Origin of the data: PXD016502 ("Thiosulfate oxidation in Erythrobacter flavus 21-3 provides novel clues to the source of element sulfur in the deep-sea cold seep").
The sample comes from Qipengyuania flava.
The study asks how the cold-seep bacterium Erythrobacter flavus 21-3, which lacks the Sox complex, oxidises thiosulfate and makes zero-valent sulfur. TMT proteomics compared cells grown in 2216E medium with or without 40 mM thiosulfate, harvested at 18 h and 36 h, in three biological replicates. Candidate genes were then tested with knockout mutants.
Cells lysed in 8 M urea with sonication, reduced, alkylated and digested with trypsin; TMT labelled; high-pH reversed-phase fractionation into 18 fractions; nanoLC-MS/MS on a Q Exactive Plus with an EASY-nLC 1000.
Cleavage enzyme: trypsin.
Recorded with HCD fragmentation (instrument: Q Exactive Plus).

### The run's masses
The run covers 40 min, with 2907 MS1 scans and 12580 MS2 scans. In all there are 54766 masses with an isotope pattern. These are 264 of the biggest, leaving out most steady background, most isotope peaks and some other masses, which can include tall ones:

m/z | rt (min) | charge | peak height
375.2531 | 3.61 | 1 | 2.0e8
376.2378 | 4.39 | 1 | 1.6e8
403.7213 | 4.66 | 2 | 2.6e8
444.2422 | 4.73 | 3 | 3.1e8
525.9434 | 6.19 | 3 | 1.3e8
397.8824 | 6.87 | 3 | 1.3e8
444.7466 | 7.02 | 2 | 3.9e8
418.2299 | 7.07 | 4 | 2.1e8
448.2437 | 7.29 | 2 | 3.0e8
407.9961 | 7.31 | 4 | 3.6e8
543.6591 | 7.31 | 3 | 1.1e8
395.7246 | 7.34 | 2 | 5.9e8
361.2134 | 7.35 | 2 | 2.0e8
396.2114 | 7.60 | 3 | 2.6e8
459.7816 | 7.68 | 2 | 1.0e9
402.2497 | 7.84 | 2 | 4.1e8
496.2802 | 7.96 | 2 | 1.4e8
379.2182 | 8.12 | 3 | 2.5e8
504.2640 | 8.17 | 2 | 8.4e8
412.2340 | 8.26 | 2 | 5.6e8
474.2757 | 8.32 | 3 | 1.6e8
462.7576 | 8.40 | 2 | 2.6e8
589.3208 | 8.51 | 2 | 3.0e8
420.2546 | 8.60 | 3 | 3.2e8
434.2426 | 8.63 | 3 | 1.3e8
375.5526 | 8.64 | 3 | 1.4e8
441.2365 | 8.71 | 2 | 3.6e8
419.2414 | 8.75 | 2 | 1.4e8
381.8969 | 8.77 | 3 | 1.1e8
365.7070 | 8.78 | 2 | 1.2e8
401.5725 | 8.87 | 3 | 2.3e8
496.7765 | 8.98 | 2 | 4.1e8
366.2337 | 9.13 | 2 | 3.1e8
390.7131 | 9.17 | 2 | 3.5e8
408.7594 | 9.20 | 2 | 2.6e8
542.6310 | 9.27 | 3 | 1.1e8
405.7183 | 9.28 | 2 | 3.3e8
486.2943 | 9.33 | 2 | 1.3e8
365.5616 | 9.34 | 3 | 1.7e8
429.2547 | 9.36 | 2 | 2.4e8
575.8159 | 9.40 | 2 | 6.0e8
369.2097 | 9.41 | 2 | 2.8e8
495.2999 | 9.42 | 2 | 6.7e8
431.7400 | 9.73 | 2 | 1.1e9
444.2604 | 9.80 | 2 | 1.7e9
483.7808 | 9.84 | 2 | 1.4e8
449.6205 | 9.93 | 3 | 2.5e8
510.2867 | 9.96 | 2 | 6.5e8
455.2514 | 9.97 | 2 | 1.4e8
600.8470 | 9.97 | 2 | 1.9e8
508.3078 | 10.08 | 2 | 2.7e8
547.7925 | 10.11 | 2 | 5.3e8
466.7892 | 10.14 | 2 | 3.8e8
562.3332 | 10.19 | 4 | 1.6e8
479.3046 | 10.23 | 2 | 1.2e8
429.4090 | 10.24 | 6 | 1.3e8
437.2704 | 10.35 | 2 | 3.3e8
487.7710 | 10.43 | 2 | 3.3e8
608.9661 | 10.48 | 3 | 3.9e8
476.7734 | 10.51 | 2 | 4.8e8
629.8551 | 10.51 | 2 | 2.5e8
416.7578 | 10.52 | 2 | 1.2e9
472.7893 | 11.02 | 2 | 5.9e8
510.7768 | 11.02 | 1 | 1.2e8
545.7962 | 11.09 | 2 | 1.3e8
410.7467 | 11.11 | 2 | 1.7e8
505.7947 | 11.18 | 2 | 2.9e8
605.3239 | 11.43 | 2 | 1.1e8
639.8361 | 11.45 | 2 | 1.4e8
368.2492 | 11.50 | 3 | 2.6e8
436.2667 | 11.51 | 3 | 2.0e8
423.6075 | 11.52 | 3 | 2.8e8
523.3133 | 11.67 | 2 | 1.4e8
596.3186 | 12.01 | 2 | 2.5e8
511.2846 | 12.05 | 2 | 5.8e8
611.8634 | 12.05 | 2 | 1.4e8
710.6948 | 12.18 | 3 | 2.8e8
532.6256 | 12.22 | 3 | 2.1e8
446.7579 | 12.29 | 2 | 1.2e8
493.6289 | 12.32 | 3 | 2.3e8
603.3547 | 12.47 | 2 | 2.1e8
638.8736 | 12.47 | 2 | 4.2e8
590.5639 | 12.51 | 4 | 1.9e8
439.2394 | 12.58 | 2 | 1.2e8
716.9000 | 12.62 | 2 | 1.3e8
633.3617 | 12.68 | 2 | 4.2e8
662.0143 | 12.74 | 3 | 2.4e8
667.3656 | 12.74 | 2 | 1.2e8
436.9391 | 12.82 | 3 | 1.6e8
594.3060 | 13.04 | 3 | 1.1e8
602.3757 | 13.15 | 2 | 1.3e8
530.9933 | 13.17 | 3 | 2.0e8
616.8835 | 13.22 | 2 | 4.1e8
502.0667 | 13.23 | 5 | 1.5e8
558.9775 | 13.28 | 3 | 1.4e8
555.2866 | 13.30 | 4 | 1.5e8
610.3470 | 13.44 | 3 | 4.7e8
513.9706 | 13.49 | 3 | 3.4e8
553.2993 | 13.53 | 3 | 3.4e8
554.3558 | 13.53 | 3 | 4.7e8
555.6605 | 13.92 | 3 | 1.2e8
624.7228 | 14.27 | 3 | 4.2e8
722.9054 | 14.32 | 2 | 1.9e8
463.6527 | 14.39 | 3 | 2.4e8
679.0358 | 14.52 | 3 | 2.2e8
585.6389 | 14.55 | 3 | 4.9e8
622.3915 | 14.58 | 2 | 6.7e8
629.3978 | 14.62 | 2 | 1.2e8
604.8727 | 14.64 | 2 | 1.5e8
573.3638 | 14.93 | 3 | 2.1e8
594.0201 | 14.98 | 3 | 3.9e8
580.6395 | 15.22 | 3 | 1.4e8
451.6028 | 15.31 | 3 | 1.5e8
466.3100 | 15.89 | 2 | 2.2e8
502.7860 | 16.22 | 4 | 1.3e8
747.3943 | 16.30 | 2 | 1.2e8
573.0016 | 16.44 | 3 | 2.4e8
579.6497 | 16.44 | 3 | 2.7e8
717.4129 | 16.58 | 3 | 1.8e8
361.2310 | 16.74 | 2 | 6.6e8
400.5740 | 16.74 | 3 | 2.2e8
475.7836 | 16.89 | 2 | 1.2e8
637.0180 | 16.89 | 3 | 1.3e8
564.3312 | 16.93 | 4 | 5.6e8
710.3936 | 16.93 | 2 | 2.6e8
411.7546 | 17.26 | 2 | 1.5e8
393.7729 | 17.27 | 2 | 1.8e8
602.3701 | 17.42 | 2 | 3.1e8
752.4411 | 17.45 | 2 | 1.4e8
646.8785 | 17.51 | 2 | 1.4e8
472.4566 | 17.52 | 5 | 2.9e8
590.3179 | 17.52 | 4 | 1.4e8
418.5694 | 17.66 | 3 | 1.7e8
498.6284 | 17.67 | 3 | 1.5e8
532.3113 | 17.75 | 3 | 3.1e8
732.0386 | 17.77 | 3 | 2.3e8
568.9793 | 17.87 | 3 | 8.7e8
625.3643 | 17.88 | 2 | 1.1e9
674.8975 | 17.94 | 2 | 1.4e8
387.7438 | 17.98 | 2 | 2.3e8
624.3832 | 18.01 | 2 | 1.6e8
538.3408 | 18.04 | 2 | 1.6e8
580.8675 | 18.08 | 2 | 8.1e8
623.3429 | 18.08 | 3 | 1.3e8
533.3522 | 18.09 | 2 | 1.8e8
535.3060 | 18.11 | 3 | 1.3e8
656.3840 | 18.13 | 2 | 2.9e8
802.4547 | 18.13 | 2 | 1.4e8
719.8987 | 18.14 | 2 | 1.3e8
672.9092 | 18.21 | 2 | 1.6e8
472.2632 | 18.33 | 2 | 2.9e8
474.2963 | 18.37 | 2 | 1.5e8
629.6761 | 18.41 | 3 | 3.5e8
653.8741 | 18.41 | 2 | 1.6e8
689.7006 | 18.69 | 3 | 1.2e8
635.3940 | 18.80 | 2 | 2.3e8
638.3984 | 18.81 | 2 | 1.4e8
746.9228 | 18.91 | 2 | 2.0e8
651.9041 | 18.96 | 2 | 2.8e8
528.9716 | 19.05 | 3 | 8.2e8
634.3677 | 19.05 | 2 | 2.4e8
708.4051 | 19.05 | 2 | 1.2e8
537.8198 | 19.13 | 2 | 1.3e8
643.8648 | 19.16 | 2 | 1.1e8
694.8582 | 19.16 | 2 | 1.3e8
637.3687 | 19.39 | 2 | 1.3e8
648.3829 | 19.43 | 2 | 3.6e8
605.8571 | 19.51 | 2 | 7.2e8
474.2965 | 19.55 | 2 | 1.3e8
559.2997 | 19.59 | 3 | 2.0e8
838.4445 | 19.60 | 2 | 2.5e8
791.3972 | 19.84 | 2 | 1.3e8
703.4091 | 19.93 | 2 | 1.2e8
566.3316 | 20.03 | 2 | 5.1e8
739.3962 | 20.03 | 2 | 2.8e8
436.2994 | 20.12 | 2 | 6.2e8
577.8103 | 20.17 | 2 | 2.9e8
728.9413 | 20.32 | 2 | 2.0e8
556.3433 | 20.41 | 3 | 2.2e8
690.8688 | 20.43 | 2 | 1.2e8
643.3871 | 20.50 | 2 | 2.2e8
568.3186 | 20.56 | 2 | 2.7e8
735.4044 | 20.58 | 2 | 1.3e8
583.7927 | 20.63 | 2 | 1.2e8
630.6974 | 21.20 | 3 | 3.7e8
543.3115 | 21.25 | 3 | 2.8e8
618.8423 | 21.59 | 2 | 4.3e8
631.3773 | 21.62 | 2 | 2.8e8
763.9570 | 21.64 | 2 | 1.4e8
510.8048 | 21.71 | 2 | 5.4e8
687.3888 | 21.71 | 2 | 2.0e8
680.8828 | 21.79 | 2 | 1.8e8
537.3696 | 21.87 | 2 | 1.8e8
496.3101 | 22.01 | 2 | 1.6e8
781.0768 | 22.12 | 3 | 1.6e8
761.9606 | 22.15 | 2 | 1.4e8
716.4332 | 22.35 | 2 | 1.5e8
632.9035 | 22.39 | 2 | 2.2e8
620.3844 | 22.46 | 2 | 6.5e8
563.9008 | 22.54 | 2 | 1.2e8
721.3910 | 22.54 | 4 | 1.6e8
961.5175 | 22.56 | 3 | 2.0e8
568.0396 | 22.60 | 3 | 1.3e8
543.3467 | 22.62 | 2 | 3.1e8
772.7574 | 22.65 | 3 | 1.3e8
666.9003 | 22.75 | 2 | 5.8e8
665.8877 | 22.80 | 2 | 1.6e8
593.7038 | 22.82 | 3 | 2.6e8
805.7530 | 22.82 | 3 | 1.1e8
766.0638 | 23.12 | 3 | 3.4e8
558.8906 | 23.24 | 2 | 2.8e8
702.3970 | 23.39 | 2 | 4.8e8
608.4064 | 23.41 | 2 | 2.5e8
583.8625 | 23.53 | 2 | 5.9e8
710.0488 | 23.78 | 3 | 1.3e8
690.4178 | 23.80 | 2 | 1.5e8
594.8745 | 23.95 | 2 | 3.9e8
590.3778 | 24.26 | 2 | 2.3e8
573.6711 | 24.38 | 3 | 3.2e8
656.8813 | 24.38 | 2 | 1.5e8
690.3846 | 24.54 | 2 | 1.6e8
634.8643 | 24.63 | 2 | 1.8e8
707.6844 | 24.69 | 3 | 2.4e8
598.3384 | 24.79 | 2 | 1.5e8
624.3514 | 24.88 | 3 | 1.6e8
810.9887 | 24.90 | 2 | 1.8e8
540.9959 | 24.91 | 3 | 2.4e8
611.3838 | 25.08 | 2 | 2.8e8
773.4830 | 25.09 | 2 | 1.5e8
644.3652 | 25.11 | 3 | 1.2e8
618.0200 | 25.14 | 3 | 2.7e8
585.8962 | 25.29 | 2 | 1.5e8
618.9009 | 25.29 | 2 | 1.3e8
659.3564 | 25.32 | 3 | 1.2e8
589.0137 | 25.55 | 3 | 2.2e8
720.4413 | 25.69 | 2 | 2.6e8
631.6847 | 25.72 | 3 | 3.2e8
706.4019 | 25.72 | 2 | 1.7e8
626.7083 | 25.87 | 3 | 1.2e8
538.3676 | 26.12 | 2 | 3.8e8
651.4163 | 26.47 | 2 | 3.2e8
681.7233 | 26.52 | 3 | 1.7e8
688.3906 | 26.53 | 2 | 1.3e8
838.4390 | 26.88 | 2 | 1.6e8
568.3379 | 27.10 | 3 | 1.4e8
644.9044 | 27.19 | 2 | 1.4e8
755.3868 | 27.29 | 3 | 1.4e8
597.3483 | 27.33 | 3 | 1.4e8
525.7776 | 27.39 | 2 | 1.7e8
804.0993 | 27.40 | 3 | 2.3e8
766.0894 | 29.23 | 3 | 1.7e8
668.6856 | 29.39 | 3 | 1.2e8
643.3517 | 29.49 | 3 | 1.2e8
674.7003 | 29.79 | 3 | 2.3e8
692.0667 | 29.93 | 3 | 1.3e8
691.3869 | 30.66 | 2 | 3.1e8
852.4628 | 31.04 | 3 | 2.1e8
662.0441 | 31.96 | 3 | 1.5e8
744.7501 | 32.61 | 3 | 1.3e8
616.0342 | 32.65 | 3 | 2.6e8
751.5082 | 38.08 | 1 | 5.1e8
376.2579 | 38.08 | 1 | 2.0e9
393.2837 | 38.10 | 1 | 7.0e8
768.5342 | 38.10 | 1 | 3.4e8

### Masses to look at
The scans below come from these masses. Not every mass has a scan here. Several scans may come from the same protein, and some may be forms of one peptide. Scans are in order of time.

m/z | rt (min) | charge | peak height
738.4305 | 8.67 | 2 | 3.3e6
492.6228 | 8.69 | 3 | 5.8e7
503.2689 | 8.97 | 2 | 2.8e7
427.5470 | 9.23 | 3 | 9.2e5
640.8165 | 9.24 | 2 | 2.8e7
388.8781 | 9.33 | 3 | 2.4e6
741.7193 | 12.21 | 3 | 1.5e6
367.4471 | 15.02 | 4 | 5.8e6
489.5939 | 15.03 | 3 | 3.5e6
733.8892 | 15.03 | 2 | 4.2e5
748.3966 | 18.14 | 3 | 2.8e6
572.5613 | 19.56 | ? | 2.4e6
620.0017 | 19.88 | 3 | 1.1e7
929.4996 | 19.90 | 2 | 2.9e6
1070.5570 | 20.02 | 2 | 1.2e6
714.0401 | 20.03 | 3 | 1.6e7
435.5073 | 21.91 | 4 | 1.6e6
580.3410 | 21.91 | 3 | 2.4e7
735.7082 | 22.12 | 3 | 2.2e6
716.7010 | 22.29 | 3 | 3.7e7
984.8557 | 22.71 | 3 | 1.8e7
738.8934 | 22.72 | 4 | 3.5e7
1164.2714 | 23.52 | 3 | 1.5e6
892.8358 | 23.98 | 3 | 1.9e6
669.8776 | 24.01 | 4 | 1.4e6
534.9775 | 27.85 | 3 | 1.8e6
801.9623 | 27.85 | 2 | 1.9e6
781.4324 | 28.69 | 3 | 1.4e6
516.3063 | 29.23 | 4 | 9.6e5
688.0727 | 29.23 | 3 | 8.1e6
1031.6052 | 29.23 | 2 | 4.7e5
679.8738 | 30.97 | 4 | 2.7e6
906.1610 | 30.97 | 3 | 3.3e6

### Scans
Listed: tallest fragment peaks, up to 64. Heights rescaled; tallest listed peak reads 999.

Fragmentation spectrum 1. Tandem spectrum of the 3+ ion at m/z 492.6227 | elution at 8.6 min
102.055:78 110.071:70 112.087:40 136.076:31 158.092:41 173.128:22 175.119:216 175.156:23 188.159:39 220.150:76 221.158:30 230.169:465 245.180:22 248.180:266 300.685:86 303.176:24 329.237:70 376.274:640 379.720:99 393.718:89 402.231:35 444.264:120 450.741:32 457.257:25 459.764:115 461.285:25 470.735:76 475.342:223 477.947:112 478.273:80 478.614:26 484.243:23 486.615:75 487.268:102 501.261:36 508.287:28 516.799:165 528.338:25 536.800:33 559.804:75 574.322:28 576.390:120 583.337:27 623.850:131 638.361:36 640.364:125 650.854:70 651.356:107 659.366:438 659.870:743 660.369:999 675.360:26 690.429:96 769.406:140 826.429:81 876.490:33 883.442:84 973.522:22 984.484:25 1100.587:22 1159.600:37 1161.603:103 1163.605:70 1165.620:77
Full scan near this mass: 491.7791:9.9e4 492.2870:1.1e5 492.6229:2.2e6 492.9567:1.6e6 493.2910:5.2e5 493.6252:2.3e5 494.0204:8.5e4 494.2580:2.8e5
Leading candidate: (+229.16)-VDRGENTVK(+229.16) 99%
From: Acyl-CoA dehydrogenase (dcaA, A0A3T1CFD4, Qipengyuania flava)
Identified fragments: 102.055: imm(E), 112.087: imm(R-17), 230.169: tag ion, 300.685: b3^2+, 329.237: b1, 376.274: y1, 393.718: b5^2+, 444.264: b2, 450.741: b6^2+, 475.342: y2, 486.615: precursor-18^3+, 501.261: b7^2+, 508.287: y7-17^2+, 516.799: y7^2+, 574.322: y8^2+, 576.390: y3, 583.337: b3-17, 640.364: b4-17, 690.429: y4, 769.406: b5-17, 876.490: y6, 883.442: b6-17, 984.484: b7-17, 1100.587: b8

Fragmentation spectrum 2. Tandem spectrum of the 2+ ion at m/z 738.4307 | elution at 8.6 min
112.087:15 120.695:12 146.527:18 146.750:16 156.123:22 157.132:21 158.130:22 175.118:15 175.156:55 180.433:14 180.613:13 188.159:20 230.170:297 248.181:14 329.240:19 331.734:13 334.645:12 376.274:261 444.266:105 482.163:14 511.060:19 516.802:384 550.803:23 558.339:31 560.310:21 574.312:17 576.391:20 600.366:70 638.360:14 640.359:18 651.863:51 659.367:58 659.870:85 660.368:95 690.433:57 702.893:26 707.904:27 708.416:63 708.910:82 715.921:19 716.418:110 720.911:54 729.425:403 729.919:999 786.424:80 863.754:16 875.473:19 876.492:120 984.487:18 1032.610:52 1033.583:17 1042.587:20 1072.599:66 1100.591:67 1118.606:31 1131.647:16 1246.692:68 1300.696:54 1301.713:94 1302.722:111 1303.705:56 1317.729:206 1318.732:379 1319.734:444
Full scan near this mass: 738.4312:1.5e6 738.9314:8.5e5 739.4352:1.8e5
The same neutral mass as scan 1, in a different charge state and at about the same time. The peaks in common include that scan's b2, b8, y1, y3, y4, y6, y7^2+ and y8^2+.
Leading candidate: (+229.16)-VDRGENTVK(+229.16) 99%
From: Acyl-CoA dehydrogenase (dcaA, A0A3T1CFD4, Qipengyuania flava)
Identified fragments: 112.087: imm(R-17), 230.170: tag ion, 329.240: b1, 376.274: y1, 444.266: b2, 516.802: y7^2+, 550.803: b8^2+, 574.312: y8^2+, 576.391: y3, 600.366: b3, 640.359: b4-17, 690.433: y4, 729.425: precursor-18^2+, 729.919: precursor-17^2+, 786.424: b5, 876.492: y6, 984.487: b7-17, 1032.610: y7, 1072.599: a8, 1100.591: b8

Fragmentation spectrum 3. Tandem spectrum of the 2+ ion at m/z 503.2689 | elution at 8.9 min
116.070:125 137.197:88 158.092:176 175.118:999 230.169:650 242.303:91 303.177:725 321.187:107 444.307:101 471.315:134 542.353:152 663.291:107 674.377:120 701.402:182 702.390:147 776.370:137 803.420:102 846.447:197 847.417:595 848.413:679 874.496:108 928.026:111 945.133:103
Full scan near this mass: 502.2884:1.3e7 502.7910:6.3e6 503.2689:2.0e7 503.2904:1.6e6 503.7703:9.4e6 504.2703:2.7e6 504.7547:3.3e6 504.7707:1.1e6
Leading candidate: none found

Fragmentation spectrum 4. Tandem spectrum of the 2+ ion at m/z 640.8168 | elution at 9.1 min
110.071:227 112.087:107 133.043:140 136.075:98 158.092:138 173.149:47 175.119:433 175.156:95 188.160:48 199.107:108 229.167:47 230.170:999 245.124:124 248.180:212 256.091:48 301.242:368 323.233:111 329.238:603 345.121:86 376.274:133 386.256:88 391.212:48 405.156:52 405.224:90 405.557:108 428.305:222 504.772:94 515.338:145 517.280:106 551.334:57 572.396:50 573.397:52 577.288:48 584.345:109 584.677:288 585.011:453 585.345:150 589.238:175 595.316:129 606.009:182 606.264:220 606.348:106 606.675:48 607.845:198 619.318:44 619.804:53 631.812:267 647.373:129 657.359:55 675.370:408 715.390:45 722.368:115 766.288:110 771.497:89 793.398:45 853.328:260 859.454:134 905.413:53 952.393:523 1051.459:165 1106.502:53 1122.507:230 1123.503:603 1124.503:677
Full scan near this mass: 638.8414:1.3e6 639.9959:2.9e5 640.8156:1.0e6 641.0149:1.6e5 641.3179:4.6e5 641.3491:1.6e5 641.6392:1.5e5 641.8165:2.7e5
Leading candidate: (+229.16)-VVSC(+57.02)PSC(+57.02)SR 99%
From: 4-hydroxy-3-methylbut-2-en-1-yl diphosphate synthase (flavodoxin) (ispG, A0A5P6N9U2, Qipengyuania flava)
Identified fragments: 112.087: imm(R-17), 133.043: imm(C(cam)), 158.092: y1-17, 175.119: y1, 230.170: tag ion, 245.124: y2-17, 301.242: a1, 329.238: b1, 345.121: internal SC(+57.02)P, 405.156: y3-17, 428.305: b2, 515.338: b3, 589.238: y5-17, 606.264: y5, 631.812: precursor-18^2+, 647.373: a4, 657.359: b4-18, 675.370: b4, 766.288: y6, 853.328: y7, 859.454: b6, 952.393: y8, 1106.502: b8

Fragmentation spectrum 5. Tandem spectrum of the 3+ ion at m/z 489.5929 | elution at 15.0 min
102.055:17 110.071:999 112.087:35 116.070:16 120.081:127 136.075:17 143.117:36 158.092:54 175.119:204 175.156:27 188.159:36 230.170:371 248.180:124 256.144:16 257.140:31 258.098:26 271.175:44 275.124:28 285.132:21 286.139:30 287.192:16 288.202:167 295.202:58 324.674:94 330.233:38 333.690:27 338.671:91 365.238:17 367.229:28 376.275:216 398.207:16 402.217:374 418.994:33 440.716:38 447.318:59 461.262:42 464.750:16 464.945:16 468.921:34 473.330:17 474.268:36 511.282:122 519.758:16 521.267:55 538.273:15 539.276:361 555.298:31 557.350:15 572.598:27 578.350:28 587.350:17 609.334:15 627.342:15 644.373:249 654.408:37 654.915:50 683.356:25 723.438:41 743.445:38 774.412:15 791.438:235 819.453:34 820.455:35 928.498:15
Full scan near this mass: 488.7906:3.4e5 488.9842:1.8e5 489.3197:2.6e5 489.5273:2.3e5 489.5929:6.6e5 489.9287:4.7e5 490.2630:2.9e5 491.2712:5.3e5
Leading candidate: (+229.16)-GDHHFGLGELR 99%
From: Aspartyl/asparaginyl beta-hydroxylase domain-containing protein (D0Y83_10615, A0A5P6NEP9, Qipengyuania flava)
Identified fragments: 102.055: imm(E), 110.071: imm(H), 112.087: imm(R-17), 120.081: imm(F), 158.092: y1-17, 175.119: y1, 230.170: tag ion, 257.140: internal HF-28, 271.175: y2-17, 275.124: internal HH, 285.132: internal HF, 287.192: b1, 288.202: y2, 338.671: b4^2+, 402.217: b2, 440.716: b6^2+, 464.750: y8^2+, 474.268: y4, 511.282: a3, 521.267: b3-18, 539.276: b3, 587.350: y5, 627.342: y6-17, 644.373: y6, 774.412: y7-17, 791.438: y7, 928.498: y8

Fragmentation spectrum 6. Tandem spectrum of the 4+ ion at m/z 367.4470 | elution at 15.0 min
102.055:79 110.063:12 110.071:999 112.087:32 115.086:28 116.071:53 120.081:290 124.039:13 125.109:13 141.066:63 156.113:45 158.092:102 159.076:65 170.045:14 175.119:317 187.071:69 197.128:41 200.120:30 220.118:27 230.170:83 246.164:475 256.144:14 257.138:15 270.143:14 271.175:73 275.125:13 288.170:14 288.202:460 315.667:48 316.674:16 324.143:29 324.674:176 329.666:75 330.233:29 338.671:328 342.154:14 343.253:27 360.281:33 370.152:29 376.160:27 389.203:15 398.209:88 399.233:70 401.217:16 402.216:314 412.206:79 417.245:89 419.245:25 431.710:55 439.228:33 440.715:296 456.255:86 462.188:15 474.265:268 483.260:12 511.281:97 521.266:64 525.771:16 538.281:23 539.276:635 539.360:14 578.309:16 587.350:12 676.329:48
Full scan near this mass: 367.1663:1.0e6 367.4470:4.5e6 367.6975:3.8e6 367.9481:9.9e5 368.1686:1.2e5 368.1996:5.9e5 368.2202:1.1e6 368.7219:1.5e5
The same neutral mass as scan 5, in a different charge state and at about the same time. The peaks in common include scan 5's b2, b3, b4^2+, b6^2+, y1, y2, y4 and y5.
Leading candidate: (+229.16)-GDHHFGLGELR 99%
From: Aspartyl/asparaginyl beta-hydroxylase domain-containing protein (D0Y83_10615, A0A5P6NEP9, Qipengyuania flava)
Identified fragments: 102.055: imm(E), 110.071: imm(H), 112.087: imm(R-17), 120.081: imm(F), 158.092: y1-17, 159.076: internal GE-28, 175.119: y1, 187.071: internal GE, 200.120: y3-18^2+, 230.170: tag ion, 270.143: b3^2+, 271.175: y2-17, 275.125: internal HH, 288.202: y2, 329.666: b4-18^2+, 338.671: b4^2+, 342.154: internal HFG, 399.233: y3-18, 402.216: b2, 412.206: b5^2+, 417.245: y3, 431.710: b6-18^2+, 440.715: b6^2+, 456.255: y4-18, 474.265: y4, 511.281: a3, 521.266: b3-18, 525.771: b8^2+, 539.276: b3, 587.350: y5, 676.329: b4

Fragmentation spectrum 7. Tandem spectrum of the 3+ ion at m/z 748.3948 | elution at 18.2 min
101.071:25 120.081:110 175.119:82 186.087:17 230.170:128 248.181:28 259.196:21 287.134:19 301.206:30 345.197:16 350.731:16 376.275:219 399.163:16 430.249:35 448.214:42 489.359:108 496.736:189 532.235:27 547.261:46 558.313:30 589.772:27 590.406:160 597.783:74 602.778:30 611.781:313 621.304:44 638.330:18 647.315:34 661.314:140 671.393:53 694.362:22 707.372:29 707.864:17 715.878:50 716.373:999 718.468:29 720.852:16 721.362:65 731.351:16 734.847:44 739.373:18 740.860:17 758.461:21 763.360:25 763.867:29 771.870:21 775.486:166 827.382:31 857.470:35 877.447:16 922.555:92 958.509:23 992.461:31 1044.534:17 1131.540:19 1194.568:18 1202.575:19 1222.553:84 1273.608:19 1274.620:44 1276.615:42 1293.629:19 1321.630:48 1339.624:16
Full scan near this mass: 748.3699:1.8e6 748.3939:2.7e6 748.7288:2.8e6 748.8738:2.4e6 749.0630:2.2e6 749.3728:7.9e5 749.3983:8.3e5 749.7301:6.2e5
Leading candidate: (+229.16)-RTC(+57.02)TEDTEVFGQTIK(+229.16) 99%
From: Cytochrome P450 (D0Y83_03805, A0A3T1CF68, Qipengyuania flava)
Identified fragments: 101.071: imm(Q), 120.081: imm(F), 186.087: internal GQ, 230.170: tag ion, 287.134: internal GQT, 350.731: y4-18^2+, 376.275: y1, 489.359: y2, 496.736: b6^2+, 547.261: b7^2+, 590.406: y3, 602.778: b8-18^2+, 611.781: b8^2+, 661.314: b9^2+, 718.468: y4, 734.847: b10^2+, 758.461: y5-17, 763.360: b11^2+, 763.867: b11^2+ isotope, 775.486: y5, 827.382: b12^2+, 922.555: y6, 992.461: b6, 1222.553: b8, 1293.629: a9, 1321.630: b9

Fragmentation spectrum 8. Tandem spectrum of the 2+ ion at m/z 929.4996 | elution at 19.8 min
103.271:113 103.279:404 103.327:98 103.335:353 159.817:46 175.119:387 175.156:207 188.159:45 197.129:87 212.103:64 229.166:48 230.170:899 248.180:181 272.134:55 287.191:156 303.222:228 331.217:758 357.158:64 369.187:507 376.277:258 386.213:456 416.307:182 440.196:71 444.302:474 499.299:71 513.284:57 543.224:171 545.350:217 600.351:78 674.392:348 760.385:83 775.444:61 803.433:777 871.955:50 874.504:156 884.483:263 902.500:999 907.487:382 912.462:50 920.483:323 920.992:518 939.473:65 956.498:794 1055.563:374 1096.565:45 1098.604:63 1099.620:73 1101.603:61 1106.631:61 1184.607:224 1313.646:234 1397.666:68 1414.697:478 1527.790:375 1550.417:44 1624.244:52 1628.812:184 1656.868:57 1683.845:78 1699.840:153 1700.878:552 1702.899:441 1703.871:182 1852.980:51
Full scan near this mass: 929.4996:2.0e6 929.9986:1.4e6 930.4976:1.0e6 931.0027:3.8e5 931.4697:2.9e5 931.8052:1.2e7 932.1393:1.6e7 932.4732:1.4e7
Leading candidate: (+229.16)-TITEEVPVC(+57.02)TIPNR 99%
From: Aspartyl/asparaginyl beta-hydroxylase domain-containing protein (D0Y83_10615, A0A5P6NEP9, Qipengyuania flava)
Identified fragments: 175.119: y1, 197.129: internal VP, 212.103: internal PN, 230.170: tag ion, 272.134: y2-17, 303.222: a1, 331.217: b1, 357.158: internal PVC(+57.02), 369.187: y3-17, 386.213: y3, 416.307: a2, 444.302: b2, 499.299: y4, 545.350: b3, 600.351: y5, 674.392: b4, 760.385: y6, 775.444: a5, 803.433: b5, 874.504: a6, 884.483: b6-18, 902.500: b6, 920.483: precursor-18^2+, 920.992: precursor-17^2+, 939.473: y8-17, 956.498: y8, 1055.563: y9, 1184.607: y10, 1313.646: y11, 1397.666: y12-17, 1414.697: y12, 1527.790: y13

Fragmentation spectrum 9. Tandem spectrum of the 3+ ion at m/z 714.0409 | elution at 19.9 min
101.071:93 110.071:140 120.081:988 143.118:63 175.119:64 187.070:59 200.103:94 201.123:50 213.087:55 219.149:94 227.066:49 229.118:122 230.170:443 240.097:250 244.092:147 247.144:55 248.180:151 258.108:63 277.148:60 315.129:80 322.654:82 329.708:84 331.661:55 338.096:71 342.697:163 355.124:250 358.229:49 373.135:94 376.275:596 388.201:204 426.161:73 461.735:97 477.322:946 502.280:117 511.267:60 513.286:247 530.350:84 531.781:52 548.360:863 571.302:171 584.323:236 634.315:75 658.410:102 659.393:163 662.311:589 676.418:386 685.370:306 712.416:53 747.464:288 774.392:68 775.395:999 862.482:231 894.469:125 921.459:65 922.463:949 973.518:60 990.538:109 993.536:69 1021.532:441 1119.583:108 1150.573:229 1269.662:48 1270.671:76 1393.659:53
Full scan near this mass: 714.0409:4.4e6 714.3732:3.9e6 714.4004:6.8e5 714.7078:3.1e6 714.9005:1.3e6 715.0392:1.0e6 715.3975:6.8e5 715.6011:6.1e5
Leading candidate: (+229.16)-GAGSC(+57.02)LFVEQDAQATK(+229.16) 99%
From: 16S rRNA (Guanine(966)-N(2))-methyltransferase RsmD (rsmD, A0A5P6ND74, Qipengyuania flava)
Identified fragments: 101.071: imm(Q), 120.081: imm(F), 187.070: internal DA, 200.103: internal AQ, 201.123: internal VE-28, 219.149: internal FV-28, 229.118: internal VE, 230.170: tag ion, 240.097: internal EQ-18, 244.092: internal QD, 247.144: internal FV, 258.108: internal EQ, 315.129: internal QDA, 329.708: y4-18^2+, 355.124: internal EQD-18, 358.229: b2, 373.135: internal EQD, 376.275: y1, 477.322: y2, 502.280: b4, 530.350: y3-18, 548.360: y3, 634.315: a5, 658.410: y4-18, 659.393: y4-17, 662.311: b5, 676.418: y4, 775.395: b6, 862.482: y6, 894.469: a7, 922.463: b7, 973.518: y7-17, 990.538: y7, 993.536: a8, 1021.532: b8, 1119.583: y8, 1150.573: b9, 1393.659: b11

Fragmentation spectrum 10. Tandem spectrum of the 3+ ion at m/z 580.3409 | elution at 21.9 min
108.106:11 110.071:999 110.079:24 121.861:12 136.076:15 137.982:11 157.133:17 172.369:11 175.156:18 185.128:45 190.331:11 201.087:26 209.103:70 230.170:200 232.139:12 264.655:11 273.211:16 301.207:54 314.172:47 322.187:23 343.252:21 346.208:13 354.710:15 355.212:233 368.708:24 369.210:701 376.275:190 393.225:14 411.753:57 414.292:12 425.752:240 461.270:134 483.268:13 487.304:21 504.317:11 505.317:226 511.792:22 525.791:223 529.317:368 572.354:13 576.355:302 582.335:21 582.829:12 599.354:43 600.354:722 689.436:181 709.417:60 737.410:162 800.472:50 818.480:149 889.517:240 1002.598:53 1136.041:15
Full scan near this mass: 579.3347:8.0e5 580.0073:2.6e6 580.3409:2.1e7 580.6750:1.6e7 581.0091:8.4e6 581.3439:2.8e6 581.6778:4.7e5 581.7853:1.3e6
Leading candidate: (+229.16)-AIDAHLAELAEK(+229.16) 99%
From: diguanylate cyclase (dgcB, A0A3T1CE24, Qipengyuania flava)
Identified fragments: 110.071: imm(H), 157.133: internal LA-28, 185.128: internal LA, 201.087: internal AE, 209.103: internal AH, 230.170: tag ion, 273.211: a1, 301.207: b1, 314.172: internal LAE, 322.187: internal AHL, 369.210: b5^2+, 376.275: y1, 393.225: internal AHLA, 414.292: b2, 425.752: b6^2+, 461.270: b7^2+, 487.304: y2-18, 505.317: y2, 525.791: b8^2+, 529.317: b3, 576.355: y3, 582.335: b9^2+, 600.354: b4, 689.436: y4, 709.417: a5, 737.410: b5, 800.472: y5-18, 818.480: y5, 889.517: y6, 1002.598: y7

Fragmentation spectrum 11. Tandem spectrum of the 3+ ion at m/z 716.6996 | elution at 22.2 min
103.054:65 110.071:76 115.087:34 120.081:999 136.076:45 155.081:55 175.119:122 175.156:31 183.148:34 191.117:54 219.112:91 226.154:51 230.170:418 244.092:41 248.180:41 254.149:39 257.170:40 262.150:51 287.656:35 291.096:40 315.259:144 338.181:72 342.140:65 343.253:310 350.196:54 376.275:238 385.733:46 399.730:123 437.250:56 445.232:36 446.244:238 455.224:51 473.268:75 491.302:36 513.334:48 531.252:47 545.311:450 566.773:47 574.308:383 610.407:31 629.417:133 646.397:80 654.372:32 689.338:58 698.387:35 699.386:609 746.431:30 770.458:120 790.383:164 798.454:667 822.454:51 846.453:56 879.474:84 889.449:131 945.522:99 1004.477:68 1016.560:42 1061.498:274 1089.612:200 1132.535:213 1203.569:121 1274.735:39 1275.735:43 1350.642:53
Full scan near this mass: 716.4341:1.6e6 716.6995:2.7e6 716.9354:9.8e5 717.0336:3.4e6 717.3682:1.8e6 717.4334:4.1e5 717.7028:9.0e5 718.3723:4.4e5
Leading candidate: (+229.16)-TDVPGVFAAGDVTDHVYR 99%
From: Thioredoxin reductase (EKJ_21950, A0A3T1CKG5, Qipengyuania flava)
Identified fragments: 110.071: imm(H), 120.081: imm(F), 136.076: imm(Y), 155.081: internal PG, 175.119: y1, 191.117: internal FA-28, 219.112: internal FA, 230.170: tag ion, 244.092: internal AGD, 254.149: internal VPG, 287.656: y4^2+, 338.181: y2, 437.250: y3, 445.232: y7^2+, 446.244: b2, 531.252: y9^2+, 545.311: b3, 566.773: y10^2+, 574.308: y4, 689.338: y5, 699.386: b5, 770.458: a6, 790.383: y6, 798.454: b6, 889.449: y7, 945.522: b7, 1004.477: y8, 1016.560: b8, 1061.498: y9, 1132.535: y10, 1203.569: y11, 1350.642: y12
Likely interfering peptide: (+229.16)-LPIGPAYDK(+229.16), charge 2, m/z 716.43; its peaks: 376.275: y1, 491.302: y2, 610.407: b4, 822.454: y5, 879.474: y6, 1089.612: y8

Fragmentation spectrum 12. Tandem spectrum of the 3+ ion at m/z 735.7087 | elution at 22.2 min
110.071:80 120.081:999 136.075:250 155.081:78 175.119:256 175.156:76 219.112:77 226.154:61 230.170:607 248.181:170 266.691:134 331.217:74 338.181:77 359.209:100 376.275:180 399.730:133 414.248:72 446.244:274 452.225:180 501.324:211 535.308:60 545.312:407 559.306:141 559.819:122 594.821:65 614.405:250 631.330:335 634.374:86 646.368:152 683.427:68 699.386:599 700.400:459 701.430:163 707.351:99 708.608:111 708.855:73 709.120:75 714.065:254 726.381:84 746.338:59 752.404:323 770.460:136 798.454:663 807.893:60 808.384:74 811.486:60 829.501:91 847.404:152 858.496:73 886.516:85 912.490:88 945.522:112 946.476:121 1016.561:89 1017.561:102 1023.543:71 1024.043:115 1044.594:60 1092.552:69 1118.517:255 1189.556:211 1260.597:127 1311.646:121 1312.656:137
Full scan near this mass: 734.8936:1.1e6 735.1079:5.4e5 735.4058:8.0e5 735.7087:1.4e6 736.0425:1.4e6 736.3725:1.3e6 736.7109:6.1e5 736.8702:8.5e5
Against scan 11, this peptide measures about 57.03 Da heavier. Recurring here: scan 11's b2, b3, b5, b6, b7, b8, y1 and y2. Moved by the same mass: scan 11's y4 to 631.330, y6 to 847.404, y7 to 946.476, y9 to 1118.517, y10 to 1189.556.
Leading candidate: (+229.16)-TDVPGVFAAGDVTDH(+57.02)VYR 75% / none of these 25%
From: Thioredoxin reductase (EKJ_21950, A0A3T1CKG5, Qipengyuania flava), if the peptide is right
Identified fragments: 110.071: imm(H), 120.081: imm(F), 136.075: imm(Y), 155.081: internal PG, 175.119: y1, 219.112: internal FA, 230.170: tag ion, 331.217: b1, 338.181: y2, 446.244: b2, 545.312: b3, 631.330: y4, 699.386: b5, 770.460: a6, 798.454: b6, 847.404: y6, 945.522: b7, 946.476: y7, 1016.561: b8, 1017.561: b8 isotope, 1118.517: y9, 1189.556: y10, 1260.597: y11

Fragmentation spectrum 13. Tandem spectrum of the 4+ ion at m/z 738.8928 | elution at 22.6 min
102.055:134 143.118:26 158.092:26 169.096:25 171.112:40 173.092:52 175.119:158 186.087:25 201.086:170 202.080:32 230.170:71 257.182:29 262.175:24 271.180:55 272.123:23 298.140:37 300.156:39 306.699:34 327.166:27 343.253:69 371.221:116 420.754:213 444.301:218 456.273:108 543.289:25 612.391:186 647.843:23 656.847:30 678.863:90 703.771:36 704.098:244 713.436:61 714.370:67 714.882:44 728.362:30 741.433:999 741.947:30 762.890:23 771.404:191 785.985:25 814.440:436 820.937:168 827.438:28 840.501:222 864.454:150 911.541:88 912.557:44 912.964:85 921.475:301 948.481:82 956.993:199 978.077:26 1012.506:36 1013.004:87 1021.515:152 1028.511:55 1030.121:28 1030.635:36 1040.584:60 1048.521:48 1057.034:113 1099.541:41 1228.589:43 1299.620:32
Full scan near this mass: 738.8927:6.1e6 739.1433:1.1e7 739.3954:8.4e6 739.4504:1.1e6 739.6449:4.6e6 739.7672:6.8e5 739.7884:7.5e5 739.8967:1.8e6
Leading candidate: (+229.16)-LTPAEVAEANSVNAGTLRDPQTLAER 99%
From: Ubiquinol-cytochrome c reductase iron-sulfur subunit (petA, A0A222ER93, Qipengyuania flava)
Identified fragments: 102.055: imm(E), 143.118: internal VA-28, 158.092: y1-17, 169.096: internal PA, 171.112: internal VA, 173.092: internal AE-28, 175.119: y1, 186.087: internal AN, 201.086: internal AE, 202.080: internal NS, 230.170: tag ion, 272.123: internal AEA, 298.140: internal PAE, 300.156: internal AEV, 327.166: internal PQT, 343.253: b1, 444.301: b2, 543.289: y9^2+, 612.391: b4, 678.863: y12^2+, 713.436: a5, 741.433: b5, 762.890: y14-17^2+, 771.404: y14^2+, 814.440: y7, 820.937: y15^2+, 840.501: b6, 864.454: y16^2+, 911.541: b7, 912.964: y17-17^2+, 921.475: y17^2+, 948.481: y18-17^2+, 956.993: y18^2+, 1012.506: y19-18^2+, 1013.004: y19-17^2+, 1021.515: y19^2+, 1040.584: b8, 1048.521: y20-17^2+, 1057.034: y20^2+

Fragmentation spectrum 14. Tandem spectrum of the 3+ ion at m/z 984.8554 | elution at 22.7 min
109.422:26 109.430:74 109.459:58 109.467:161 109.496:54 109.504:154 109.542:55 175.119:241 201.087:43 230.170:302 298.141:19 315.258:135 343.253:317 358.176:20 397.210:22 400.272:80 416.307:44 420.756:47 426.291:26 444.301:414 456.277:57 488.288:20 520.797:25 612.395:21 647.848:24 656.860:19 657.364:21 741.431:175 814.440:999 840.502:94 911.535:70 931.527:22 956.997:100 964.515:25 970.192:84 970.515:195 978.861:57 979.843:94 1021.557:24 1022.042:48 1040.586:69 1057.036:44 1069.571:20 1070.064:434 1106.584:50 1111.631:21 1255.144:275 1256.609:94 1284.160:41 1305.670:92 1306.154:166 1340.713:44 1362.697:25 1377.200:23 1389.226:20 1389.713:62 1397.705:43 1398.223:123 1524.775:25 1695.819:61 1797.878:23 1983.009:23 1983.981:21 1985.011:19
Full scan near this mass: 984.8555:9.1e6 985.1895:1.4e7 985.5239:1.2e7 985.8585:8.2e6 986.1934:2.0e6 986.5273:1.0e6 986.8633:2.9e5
The same neutral mass as scan 13, in a different charge state and at about the same time. Shared peaks include that scan's b5, b6, b7, b8, y1, y7, y18^2+ and y20^2+.
Leading candidate: (+229.16)-LTPAEVAEANSVNAGTLRDPQTLAER 90%
From: Ubiquinol-cytochrome c reductase iron-sulfur subunit (petA, A0A222ER93, Qipengyuania flava)
Identified fragments: 175.119: y1, 201.087: internal AE, 230.170: tag ion, 298.141: internal PAE, 315.258: a1, 343.253: b1, 358.176: y3-17, 397.210: internal PAEV, 416.307: a2, 426.291: b2-18, 444.301: b2, 488.288: y4, 612.395: b4, 741.431: b5, 814.440: y7, 840.502: b6, 911.535: b7, 956.997: y18^2+, 978.861: precursor-18^3+, 1040.586: b8, 1057.036: y20^2+, 1070.064: b19^2+, 1106.584: y21^2+, 1111.631: b9, 1255.144: y24^2+, 1305.670: y25^2+, 1389.713: b25^2+, 1524.775: y14-17

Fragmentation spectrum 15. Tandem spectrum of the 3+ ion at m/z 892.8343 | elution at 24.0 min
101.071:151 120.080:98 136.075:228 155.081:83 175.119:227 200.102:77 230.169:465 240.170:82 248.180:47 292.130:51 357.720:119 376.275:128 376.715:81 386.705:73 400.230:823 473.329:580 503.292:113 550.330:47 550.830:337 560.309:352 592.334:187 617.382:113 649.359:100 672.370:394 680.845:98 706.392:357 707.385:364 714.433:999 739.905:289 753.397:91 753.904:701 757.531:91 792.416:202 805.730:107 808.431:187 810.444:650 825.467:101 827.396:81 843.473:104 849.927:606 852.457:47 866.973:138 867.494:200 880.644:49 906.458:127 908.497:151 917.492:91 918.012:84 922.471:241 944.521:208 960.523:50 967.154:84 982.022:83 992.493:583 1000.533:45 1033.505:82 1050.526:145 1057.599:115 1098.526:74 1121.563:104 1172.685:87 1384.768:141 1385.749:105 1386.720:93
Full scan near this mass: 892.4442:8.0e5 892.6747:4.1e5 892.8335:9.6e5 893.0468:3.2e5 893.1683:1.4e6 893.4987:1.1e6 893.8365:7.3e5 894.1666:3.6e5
Leading candidate: (+229.16)-GK(+229.16)LPMDEGGYLLTEPGSPK(+229.16) 99%
From: Thioredoxin reductase (EKJ_21950, A0A3T1CKG5, Qipengyuania flava)
Identified fragments: 136.075: imm(Y), 230.169: tag ion, 357.720: y5^2+, 376.275: y1, 473.329: y2, 550.830: b6^2+, 617.382: y4, 672.370: b9^2+, 714.433: y5, 753.904: b10^2+, 757.531: b3, 810.444: b11^2+, 825.467: y6-18, 843.473: y6, 908.497: b13-18^2+, 944.521: y7, 982.022: b14^2+, 1057.599: y8

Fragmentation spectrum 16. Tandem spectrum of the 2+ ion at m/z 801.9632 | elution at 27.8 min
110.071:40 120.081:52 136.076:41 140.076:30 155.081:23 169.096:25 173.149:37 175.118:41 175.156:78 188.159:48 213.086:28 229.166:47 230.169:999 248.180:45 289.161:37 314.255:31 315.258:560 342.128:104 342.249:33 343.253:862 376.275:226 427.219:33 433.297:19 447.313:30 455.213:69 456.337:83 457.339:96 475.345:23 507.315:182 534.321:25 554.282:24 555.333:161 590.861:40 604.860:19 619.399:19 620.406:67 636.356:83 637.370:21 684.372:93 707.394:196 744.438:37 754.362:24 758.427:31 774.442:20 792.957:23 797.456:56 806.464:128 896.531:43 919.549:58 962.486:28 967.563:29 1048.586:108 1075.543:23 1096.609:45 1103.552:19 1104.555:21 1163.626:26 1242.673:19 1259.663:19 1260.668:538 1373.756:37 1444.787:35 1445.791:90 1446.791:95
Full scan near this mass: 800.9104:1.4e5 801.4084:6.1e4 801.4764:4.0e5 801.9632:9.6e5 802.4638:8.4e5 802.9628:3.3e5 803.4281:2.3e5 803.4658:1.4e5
Leading candidate: (+229.16)-IPDEIVAEMK(+229.16) 99%
From: Acyl-CoA dehydrogenase (dcaA, A0A3T1CFD4, Qipengyuania flava)
Identified fragments: 213.086: internal PD, 230.169: tag ion, 315.258: a1, 342.128: internal PDE, 343.253: b1, 376.275: y1, 455.213: internal PDEI, 507.315: y2, 554.282: internal PDEIV, 555.333: b3, 636.356: y3, 684.372: b4, 707.394: y4, 792.957: precursor-18^2+, 797.456: b5, 806.464: y5, 896.531: b6, 919.549: y6, 967.563: b7, 1048.586: y7, 1096.609: b8, 1163.626: y8, 1242.673: y9-18, 1260.668: y9

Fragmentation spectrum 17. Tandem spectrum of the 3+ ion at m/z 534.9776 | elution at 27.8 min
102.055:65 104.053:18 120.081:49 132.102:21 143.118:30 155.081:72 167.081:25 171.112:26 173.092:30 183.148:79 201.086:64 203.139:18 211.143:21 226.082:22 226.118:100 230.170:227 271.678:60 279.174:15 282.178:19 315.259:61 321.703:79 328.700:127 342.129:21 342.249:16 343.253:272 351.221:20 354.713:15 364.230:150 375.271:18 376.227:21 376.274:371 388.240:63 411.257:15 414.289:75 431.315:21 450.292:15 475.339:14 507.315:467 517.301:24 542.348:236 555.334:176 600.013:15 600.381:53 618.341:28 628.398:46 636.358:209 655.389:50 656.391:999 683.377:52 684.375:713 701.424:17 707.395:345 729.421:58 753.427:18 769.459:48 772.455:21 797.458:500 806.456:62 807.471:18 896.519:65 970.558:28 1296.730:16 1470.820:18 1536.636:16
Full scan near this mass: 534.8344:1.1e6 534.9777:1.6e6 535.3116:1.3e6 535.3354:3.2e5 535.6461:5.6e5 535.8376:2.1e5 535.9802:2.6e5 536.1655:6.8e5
Same neutral mass as scan 16, at another charge and at about the same time. Recurring here: scan 16's b4, b5, b6, y1, y2, y3, y4 and y5.
Leading candidate: (+229.16)-IPDEIVAEMK(+229.16) 99%
From: Acyl-CoA dehydrogenase (dcaA, A0A3T1CFD4, Qipengyuania flava)
Identified fragments: 102.055: imm(E), 104.053: imm(M), 143.118: internal VA-28, 171.112: internal VA, 173.092: internal AE-28, 201.086: internal AE, 230.170: tag ion, 315.259: a1, 342.129: internal PDE, 343.253: b1, 376.274: y1, 507.315: y2, 555.334: b3, 618.341: y3-18, 636.358: y3, 684.375: b4, 707.395: y4, 769.459: a5, 797.458: b5, 806.456: y5, 896.519: b6

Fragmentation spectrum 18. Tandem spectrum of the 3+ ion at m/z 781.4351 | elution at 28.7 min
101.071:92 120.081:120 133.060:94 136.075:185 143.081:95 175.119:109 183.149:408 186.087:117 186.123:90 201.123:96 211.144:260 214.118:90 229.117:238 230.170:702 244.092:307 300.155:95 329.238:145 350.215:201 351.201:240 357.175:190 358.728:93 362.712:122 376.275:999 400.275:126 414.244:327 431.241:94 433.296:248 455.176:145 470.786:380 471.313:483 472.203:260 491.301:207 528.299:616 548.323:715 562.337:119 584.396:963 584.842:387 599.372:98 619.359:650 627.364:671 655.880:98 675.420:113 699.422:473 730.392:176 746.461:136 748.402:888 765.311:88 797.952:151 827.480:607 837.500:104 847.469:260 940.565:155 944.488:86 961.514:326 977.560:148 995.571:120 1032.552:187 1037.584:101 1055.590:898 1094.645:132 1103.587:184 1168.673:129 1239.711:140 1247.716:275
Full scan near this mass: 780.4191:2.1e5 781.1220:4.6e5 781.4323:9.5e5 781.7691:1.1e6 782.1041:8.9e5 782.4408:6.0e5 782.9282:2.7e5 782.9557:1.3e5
Leading candidate: (+229.16)-VAAIDQLDLAAANVEAGDK(+229.16) 99%
From: NAD(P)/FAD-dependent oxidoreductase (D0Y83_01875, A0A5P6N889, Qipengyuania flava)
Identified fragments: 101.071: imm(Q), 143.081: internal AA, 186.087: internal AN, 186.123: internal NV-28, 201.123: internal ID-28, 214.118: internal NV, 229.117: internal ID, 230.170: tag ion, 244.092: internal DQ, 300.155: internal AID, 329.238: b1, 357.175: internal IDQ, 376.275: y1, 400.275: b2, 471.313: b3, 472.203: internal DQLD, 491.301: y2, 548.323: y3, 584.396: b4, 619.359: y4, 699.422: b5, 730.392: y5-18, 748.402: y5, 827.480: b6, 847.469: y6, 940.565: b7, 944.488: y7-17, 961.514: y7, 1032.552: y8, 1037.584: b8-18, 1055.590: b8, 1103.587: y9, 1168.673: b9, 1239.711: b10

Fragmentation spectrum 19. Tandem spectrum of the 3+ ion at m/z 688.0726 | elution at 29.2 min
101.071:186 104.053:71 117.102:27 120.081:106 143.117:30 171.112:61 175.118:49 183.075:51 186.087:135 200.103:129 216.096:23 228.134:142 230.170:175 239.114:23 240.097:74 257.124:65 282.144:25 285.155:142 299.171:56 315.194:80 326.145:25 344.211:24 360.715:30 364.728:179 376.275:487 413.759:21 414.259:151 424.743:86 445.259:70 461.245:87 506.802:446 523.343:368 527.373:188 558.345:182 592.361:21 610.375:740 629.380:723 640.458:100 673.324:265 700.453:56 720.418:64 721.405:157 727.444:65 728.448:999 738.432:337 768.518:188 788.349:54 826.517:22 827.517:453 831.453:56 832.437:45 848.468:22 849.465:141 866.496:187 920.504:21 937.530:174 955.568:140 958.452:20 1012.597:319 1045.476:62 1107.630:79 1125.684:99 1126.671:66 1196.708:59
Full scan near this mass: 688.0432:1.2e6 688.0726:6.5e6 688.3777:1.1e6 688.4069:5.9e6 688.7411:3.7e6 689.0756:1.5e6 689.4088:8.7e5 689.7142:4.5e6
Leading candidate: (+229.16)-NTLAVVQGLAQQSFK(+229.16) 99%
From: histidine kinase (EKJ_16440, A0A3T1CIJ1, Qipengyuania flava)
Identified fragments: 101.071: imm(Q), 120.081: imm(F), 143.117: internal AV-28, 171.112: internal AV, 186.087: internal QG, 200.103: internal AQ, 216.096: internal QS, 228.134: internal VQ, 230.170: tag ion, 257.124: internal QQ, 285.155: internal VQG, 299.171: internal QGL, 344.211: b1, 360.715: y4-18^2+, 376.275: y1, 424.743: y5-18^2+, 445.259: b2, 523.343: y2, 558.345: b3, 592.361: y3-18, 610.375: y3, 629.380: b4, 700.453: a5, 720.418: y4-18, 721.405: y4-17, 728.448: b5, 738.432: y4, 827.517: b6, 849.465: y5-17, 866.496: y5, 920.504: y6-17, 937.530: y6, 955.568: b7, 1012.597: b8, 1107.630: y8, 1125.684: b9, 1196.708: b10

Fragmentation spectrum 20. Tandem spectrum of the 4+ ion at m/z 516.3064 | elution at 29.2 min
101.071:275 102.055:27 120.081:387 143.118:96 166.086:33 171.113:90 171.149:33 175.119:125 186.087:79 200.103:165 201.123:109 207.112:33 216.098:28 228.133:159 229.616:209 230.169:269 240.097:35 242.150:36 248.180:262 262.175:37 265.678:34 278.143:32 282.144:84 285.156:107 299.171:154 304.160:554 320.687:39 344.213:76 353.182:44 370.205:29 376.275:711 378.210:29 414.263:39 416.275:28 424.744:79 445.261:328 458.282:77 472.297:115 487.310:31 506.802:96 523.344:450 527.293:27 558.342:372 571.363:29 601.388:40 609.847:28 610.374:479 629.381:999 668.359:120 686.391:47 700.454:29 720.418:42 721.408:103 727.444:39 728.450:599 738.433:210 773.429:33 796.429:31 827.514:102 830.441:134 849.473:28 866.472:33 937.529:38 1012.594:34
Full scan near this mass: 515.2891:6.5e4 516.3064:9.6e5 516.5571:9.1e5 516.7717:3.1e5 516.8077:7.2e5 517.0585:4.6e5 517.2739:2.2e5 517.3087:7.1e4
The same neutral mass as scan 19, at another charge and at about the same time. The peaks in common include that scan's b5, b6, b8, y1, y2, y3, y4 and y6.
Leading candidate: (+229.16)-NTLAVVQGLAQQSFK(+229.16) 99%
From: histidine kinase (EKJ_16440, A0A3T1CIJ1, Qipengyuania flava)
Identified fragments: 101.071: imm(Q), 120.081: imm(F), 143.118: internal AV-28, 171.113: internal AV, 186.087: internal QG, 200.103: internal AQ, 216.098: internal QS, 228.133: internal VQ, 230.169: tag ion, 242.150: internal GLA, 262.175: y2^2+, 285.156: internal VQG, 299.171: internal QGL, 344.213: b1, 370.205: internal QGLA, 376.275: y1, 424.744: y5-18^2+, 445.261: b2, 523.344: y2, 558.342: b3, 601.388: a4, 610.374: y3, 629.381: b4, 700.454: a5, 720.418: y4-18, 721.408: y4-17, 728.450: b5, 738.433: y4, 827.514: b6, 849.473: y5-17, 937.529: y6, 1012.594: b8

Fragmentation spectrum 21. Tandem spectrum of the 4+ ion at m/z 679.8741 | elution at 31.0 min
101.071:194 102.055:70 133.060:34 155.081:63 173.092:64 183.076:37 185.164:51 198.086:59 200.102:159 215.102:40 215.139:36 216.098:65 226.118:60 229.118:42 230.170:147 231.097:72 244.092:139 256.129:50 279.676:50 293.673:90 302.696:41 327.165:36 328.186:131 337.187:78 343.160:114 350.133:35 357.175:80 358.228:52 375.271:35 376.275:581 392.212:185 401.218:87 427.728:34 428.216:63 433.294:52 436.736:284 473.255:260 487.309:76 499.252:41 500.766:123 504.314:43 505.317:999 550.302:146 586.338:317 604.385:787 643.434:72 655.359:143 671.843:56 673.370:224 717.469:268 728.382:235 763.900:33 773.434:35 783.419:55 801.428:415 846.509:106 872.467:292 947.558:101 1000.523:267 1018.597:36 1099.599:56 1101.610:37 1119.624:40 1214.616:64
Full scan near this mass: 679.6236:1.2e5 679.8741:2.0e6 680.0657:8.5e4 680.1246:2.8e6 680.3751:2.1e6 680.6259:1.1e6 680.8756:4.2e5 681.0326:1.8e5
Leading candidate: (+229.16)-QDLSQAQVDQLAATATEIVEK(+229.16) 99%
From: Small ribosomal subunit protein bS6 (rpsF, A0A3T1CJG1, Qipengyuania flava)
Identified fragments: 101.071: imm(Q), 102.055: imm(E), 155.081: internal AT-18, 173.092: internal AT, 198.086: internal SQ-18, 200.102: internal QA, 215.102: internal VD, 216.098: internal SQ, 229.118: internal DL, 230.170: tag ion, 231.097: internal TE, 244.092: internal DQ, 302.696: y3^2+, 343.160: internal QVD, 357.175: internal DQL, 358.228: b1, 376.275: y1, 428.216: internal DQLA, 473.255: b2, 487.309: y2-18, 505.317: y2, 586.338: b3, 604.385: y3, 655.359: b4-18, 673.370: b4, 717.469: y4, 773.434: a5, 783.419: b5-18, 801.428: b5, 846.509: y5, 872.467: b6, 947.558: y6, 1000.523: b7, 1018.597: y7, 1099.599: b8, 1214.616: b9

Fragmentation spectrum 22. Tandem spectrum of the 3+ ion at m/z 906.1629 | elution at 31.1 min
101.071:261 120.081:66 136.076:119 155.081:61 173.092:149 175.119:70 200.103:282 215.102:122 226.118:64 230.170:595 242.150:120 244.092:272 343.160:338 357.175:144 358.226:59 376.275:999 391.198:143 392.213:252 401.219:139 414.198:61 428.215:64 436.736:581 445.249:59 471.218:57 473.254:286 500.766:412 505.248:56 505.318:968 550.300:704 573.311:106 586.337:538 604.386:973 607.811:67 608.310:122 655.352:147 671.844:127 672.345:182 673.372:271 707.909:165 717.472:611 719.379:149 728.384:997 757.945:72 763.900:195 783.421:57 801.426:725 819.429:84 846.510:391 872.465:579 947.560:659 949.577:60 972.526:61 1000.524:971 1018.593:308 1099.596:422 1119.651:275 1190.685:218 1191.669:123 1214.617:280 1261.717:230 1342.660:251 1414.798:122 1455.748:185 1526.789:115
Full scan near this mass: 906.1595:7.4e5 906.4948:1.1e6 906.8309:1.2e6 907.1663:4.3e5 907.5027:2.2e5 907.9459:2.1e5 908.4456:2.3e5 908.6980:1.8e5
The same neutral mass as scan 21, at another charge and at about the same time. The peaks in common include that scan's b9, y1, y2, y3, y4, y5, y6 and y7.
Leading candidate: (+229.16)-QDLSQAQVDQLAATATEIVEK(+229.16) 99%
From: Small ribosomal subunit protein bS6 (rpsF, A0A3T1CJG1, Qipengyuania flava)
Identified fragments: 101.071: imm(Q), 155.081: internal AT-18, 173.092: internal AT, 200.103: internal QA, 215.102: internal VD, 230.170: tag ion, 242.150: internal QL, 244.092: internal DQ, 343.160: internal QVD, 357.175: internal DQL, 358.226: b1, 376.275: y1, 414.198: internal AQVD, 428.215: internal DQLA, 471.218: internal QVDQ, 473.254: b2, 505.318: y2, 586.337: b3, 604.386: y3, 655.352: b4-18, 673.372: b4, 717.472: y4, 783.421: b5-18, 801.426: b5, 846.510: y5, 872.465: b6, 947.560: y6, 972.526: a7, 1000.524: b7, 1018.593: y7, 1099.596: b8, 1119.651: y8, 1190.685: y9, 1214.617: b9, 1261.717: y10, 1342.660: b10, 1455.748: b11, 1526.789: b12

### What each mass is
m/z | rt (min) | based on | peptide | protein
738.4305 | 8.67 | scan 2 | (+229.16)-VDRGENTVK(+229.16) | dcaA
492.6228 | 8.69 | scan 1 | (+229.16)-VDRGENTVK(+229.16) | dcaA
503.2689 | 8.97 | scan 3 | unknown | -
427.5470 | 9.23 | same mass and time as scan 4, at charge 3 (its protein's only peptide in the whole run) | (+229.16)-VVSC(+57.02)PSC(+57.02)SR | ispG (rests on one peptide)
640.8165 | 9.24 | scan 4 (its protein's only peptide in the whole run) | (+229.16)-VVSC(+57.02)PSC(+57.02)SR | ispG (rests on one peptide)
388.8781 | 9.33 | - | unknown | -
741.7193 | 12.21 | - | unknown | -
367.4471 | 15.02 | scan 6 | (+229.16)-GDHHFGLGELR | Aspartyl/asparaginyl beta-hydroxylase domain-containing protein (A0A5P6NEP9)
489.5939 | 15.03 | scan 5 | (+229.16)-GDHHFGLGELR | Aspartyl/asparaginyl beta-hydroxylase domain-containing protein (A0A5P6NEP9)
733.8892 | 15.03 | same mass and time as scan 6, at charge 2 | (+229.16)-GDHHFGLGELR | Aspartyl/asparaginyl beta-hydroxylase domain-containing protein (A0A5P6NEP9)
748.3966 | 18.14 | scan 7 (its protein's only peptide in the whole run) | (+229.16)-RTC(+57.02)TEDTEVFGQTIK(+229.16) | Cytochrome P450 (A0A3T1CF68) (rests on one peptide)
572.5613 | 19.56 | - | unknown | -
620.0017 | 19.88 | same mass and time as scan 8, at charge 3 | (+229.16)-TITEEVPVC(+57.02)TIPNR | Aspartyl/asparaginyl beta-hydroxylase domain-containing protein (A0A5P6NEP9)
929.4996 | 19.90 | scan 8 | (+229.16)-TITEEVPVC(+57.02)TIPNR | Aspartyl/asparaginyl beta-hydroxylase domain-containing protein (A0A5P6NEP9)
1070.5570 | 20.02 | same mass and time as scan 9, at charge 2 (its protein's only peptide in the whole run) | (+229.16)-GAGSC(+57.02)LFVEQDAQATK(+229.16) | rsmD (rests on one peptide)
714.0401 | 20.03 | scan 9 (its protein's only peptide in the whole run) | (+229.16)-GAGSC(+57.02)LFVEQDAQATK(+229.16) | rsmD (rests on one peptide)
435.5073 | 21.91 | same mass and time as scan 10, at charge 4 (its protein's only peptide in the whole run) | (+229.16)-AIDAHLAELAEK(+229.16) | dgcB (rests on one peptide)
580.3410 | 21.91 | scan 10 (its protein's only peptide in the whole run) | (+229.16)-AIDAHLAELAEK(+229.16) | dgcB (rests on one peptide)
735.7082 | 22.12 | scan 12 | (+229.16)-TDVPGVFAAGDVTDH(+57.02)VYR (uncertain) | Thioredoxin reductase (A0A3T1CKG5), if the peptide is right
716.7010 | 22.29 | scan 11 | (+229.16)-TDVPGVFAAGDVTDHVYR | Thioredoxin reductase (A0A3T1CKG5)
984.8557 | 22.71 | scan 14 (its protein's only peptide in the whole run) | (+229.16)-LTPAEVAEANSVNAGTLRDPQTLAER | petA (rests on one peptide)
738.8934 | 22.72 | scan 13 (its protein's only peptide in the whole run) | (+229.16)-LTPAEVAEANSVNAGTLRDPQTLAER | petA (rests on one peptide)
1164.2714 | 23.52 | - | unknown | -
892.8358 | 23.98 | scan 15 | (+229.16)-GK(+229.16)LPMDEGGYLLTEPGSPK(+229.16) | Thioredoxin reductase (A0A3T1CKG5)
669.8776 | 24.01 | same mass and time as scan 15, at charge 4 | (+229.16)-GK(+229.16)LPMDEGGYLLTEPGSPK(+229.16) | Thioredoxin reductase (A0A3T1CKG5)
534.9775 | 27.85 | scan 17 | (+229.16)-IPDEIVAEMK(+229.16) | dcaA
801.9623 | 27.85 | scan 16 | (+229.16)-IPDEIVAEMK(+229.16) | dcaA
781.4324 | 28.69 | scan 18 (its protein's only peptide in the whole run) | (+229.16)-VAAIDQLDLAAANVEAGDK(+229.16) | NAD(P)/FAD-dependent oxidoreductase (A0A5P6N889) (rests on one peptide)
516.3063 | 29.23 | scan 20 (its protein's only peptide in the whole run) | (+229.16)-NTLAVVQGLAQQSFK(+229.16) | histidine kinase (A0A3T1CIJ1) (rests on one peptide)
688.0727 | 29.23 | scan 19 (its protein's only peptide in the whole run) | (+229.16)-NTLAVVQGLAQQSFK(+229.16) | histidine kinase (A0A3T1CIJ1) (rests on one peptide)
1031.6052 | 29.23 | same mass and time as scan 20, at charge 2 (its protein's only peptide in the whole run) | (+229.16)-NTLAVVQGLAQQSFK(+229.16) | histidine kinase (A0A3T1CIJ1) (rests on one peptide)
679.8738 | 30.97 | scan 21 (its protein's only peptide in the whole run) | (+229.16)-QDLSQAQVDQLAATATEIVEK(+229.16) | rpsF (rests on one peptide)
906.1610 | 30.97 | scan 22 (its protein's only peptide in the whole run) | (+229.16)-QDLSQAQVDQLAATATEIVEK(+229.16) | rpsF (rests on one peptide)

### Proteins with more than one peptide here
- Scans 1, 2, 16 and 17: 2 peptides of Acyl-CoA dehydrogenase (dcaA, A0A3T1CFD4, Qipengyuania flava). These scans cover residues 42-51 and 315-323 of its 394 residues.
- Scans 5, 6 and 8: 2 peptides of Aspartyl/asparaginyl beta-hydroxylase domain-containing protein (D0Y83_10615, A0A5P6NEP9, Qipengyuania flava). These scans cover residues 32-42 and 221-234 of its 338 residues.
- Scans 11 and 15: 2 peptides of Thioredoxin reductase (EKJ_21950, A0A3T1CKG5, Qipengyuania flava). These scans cover residues 253-289 of its 327 residues. Scan 12 may belong here too.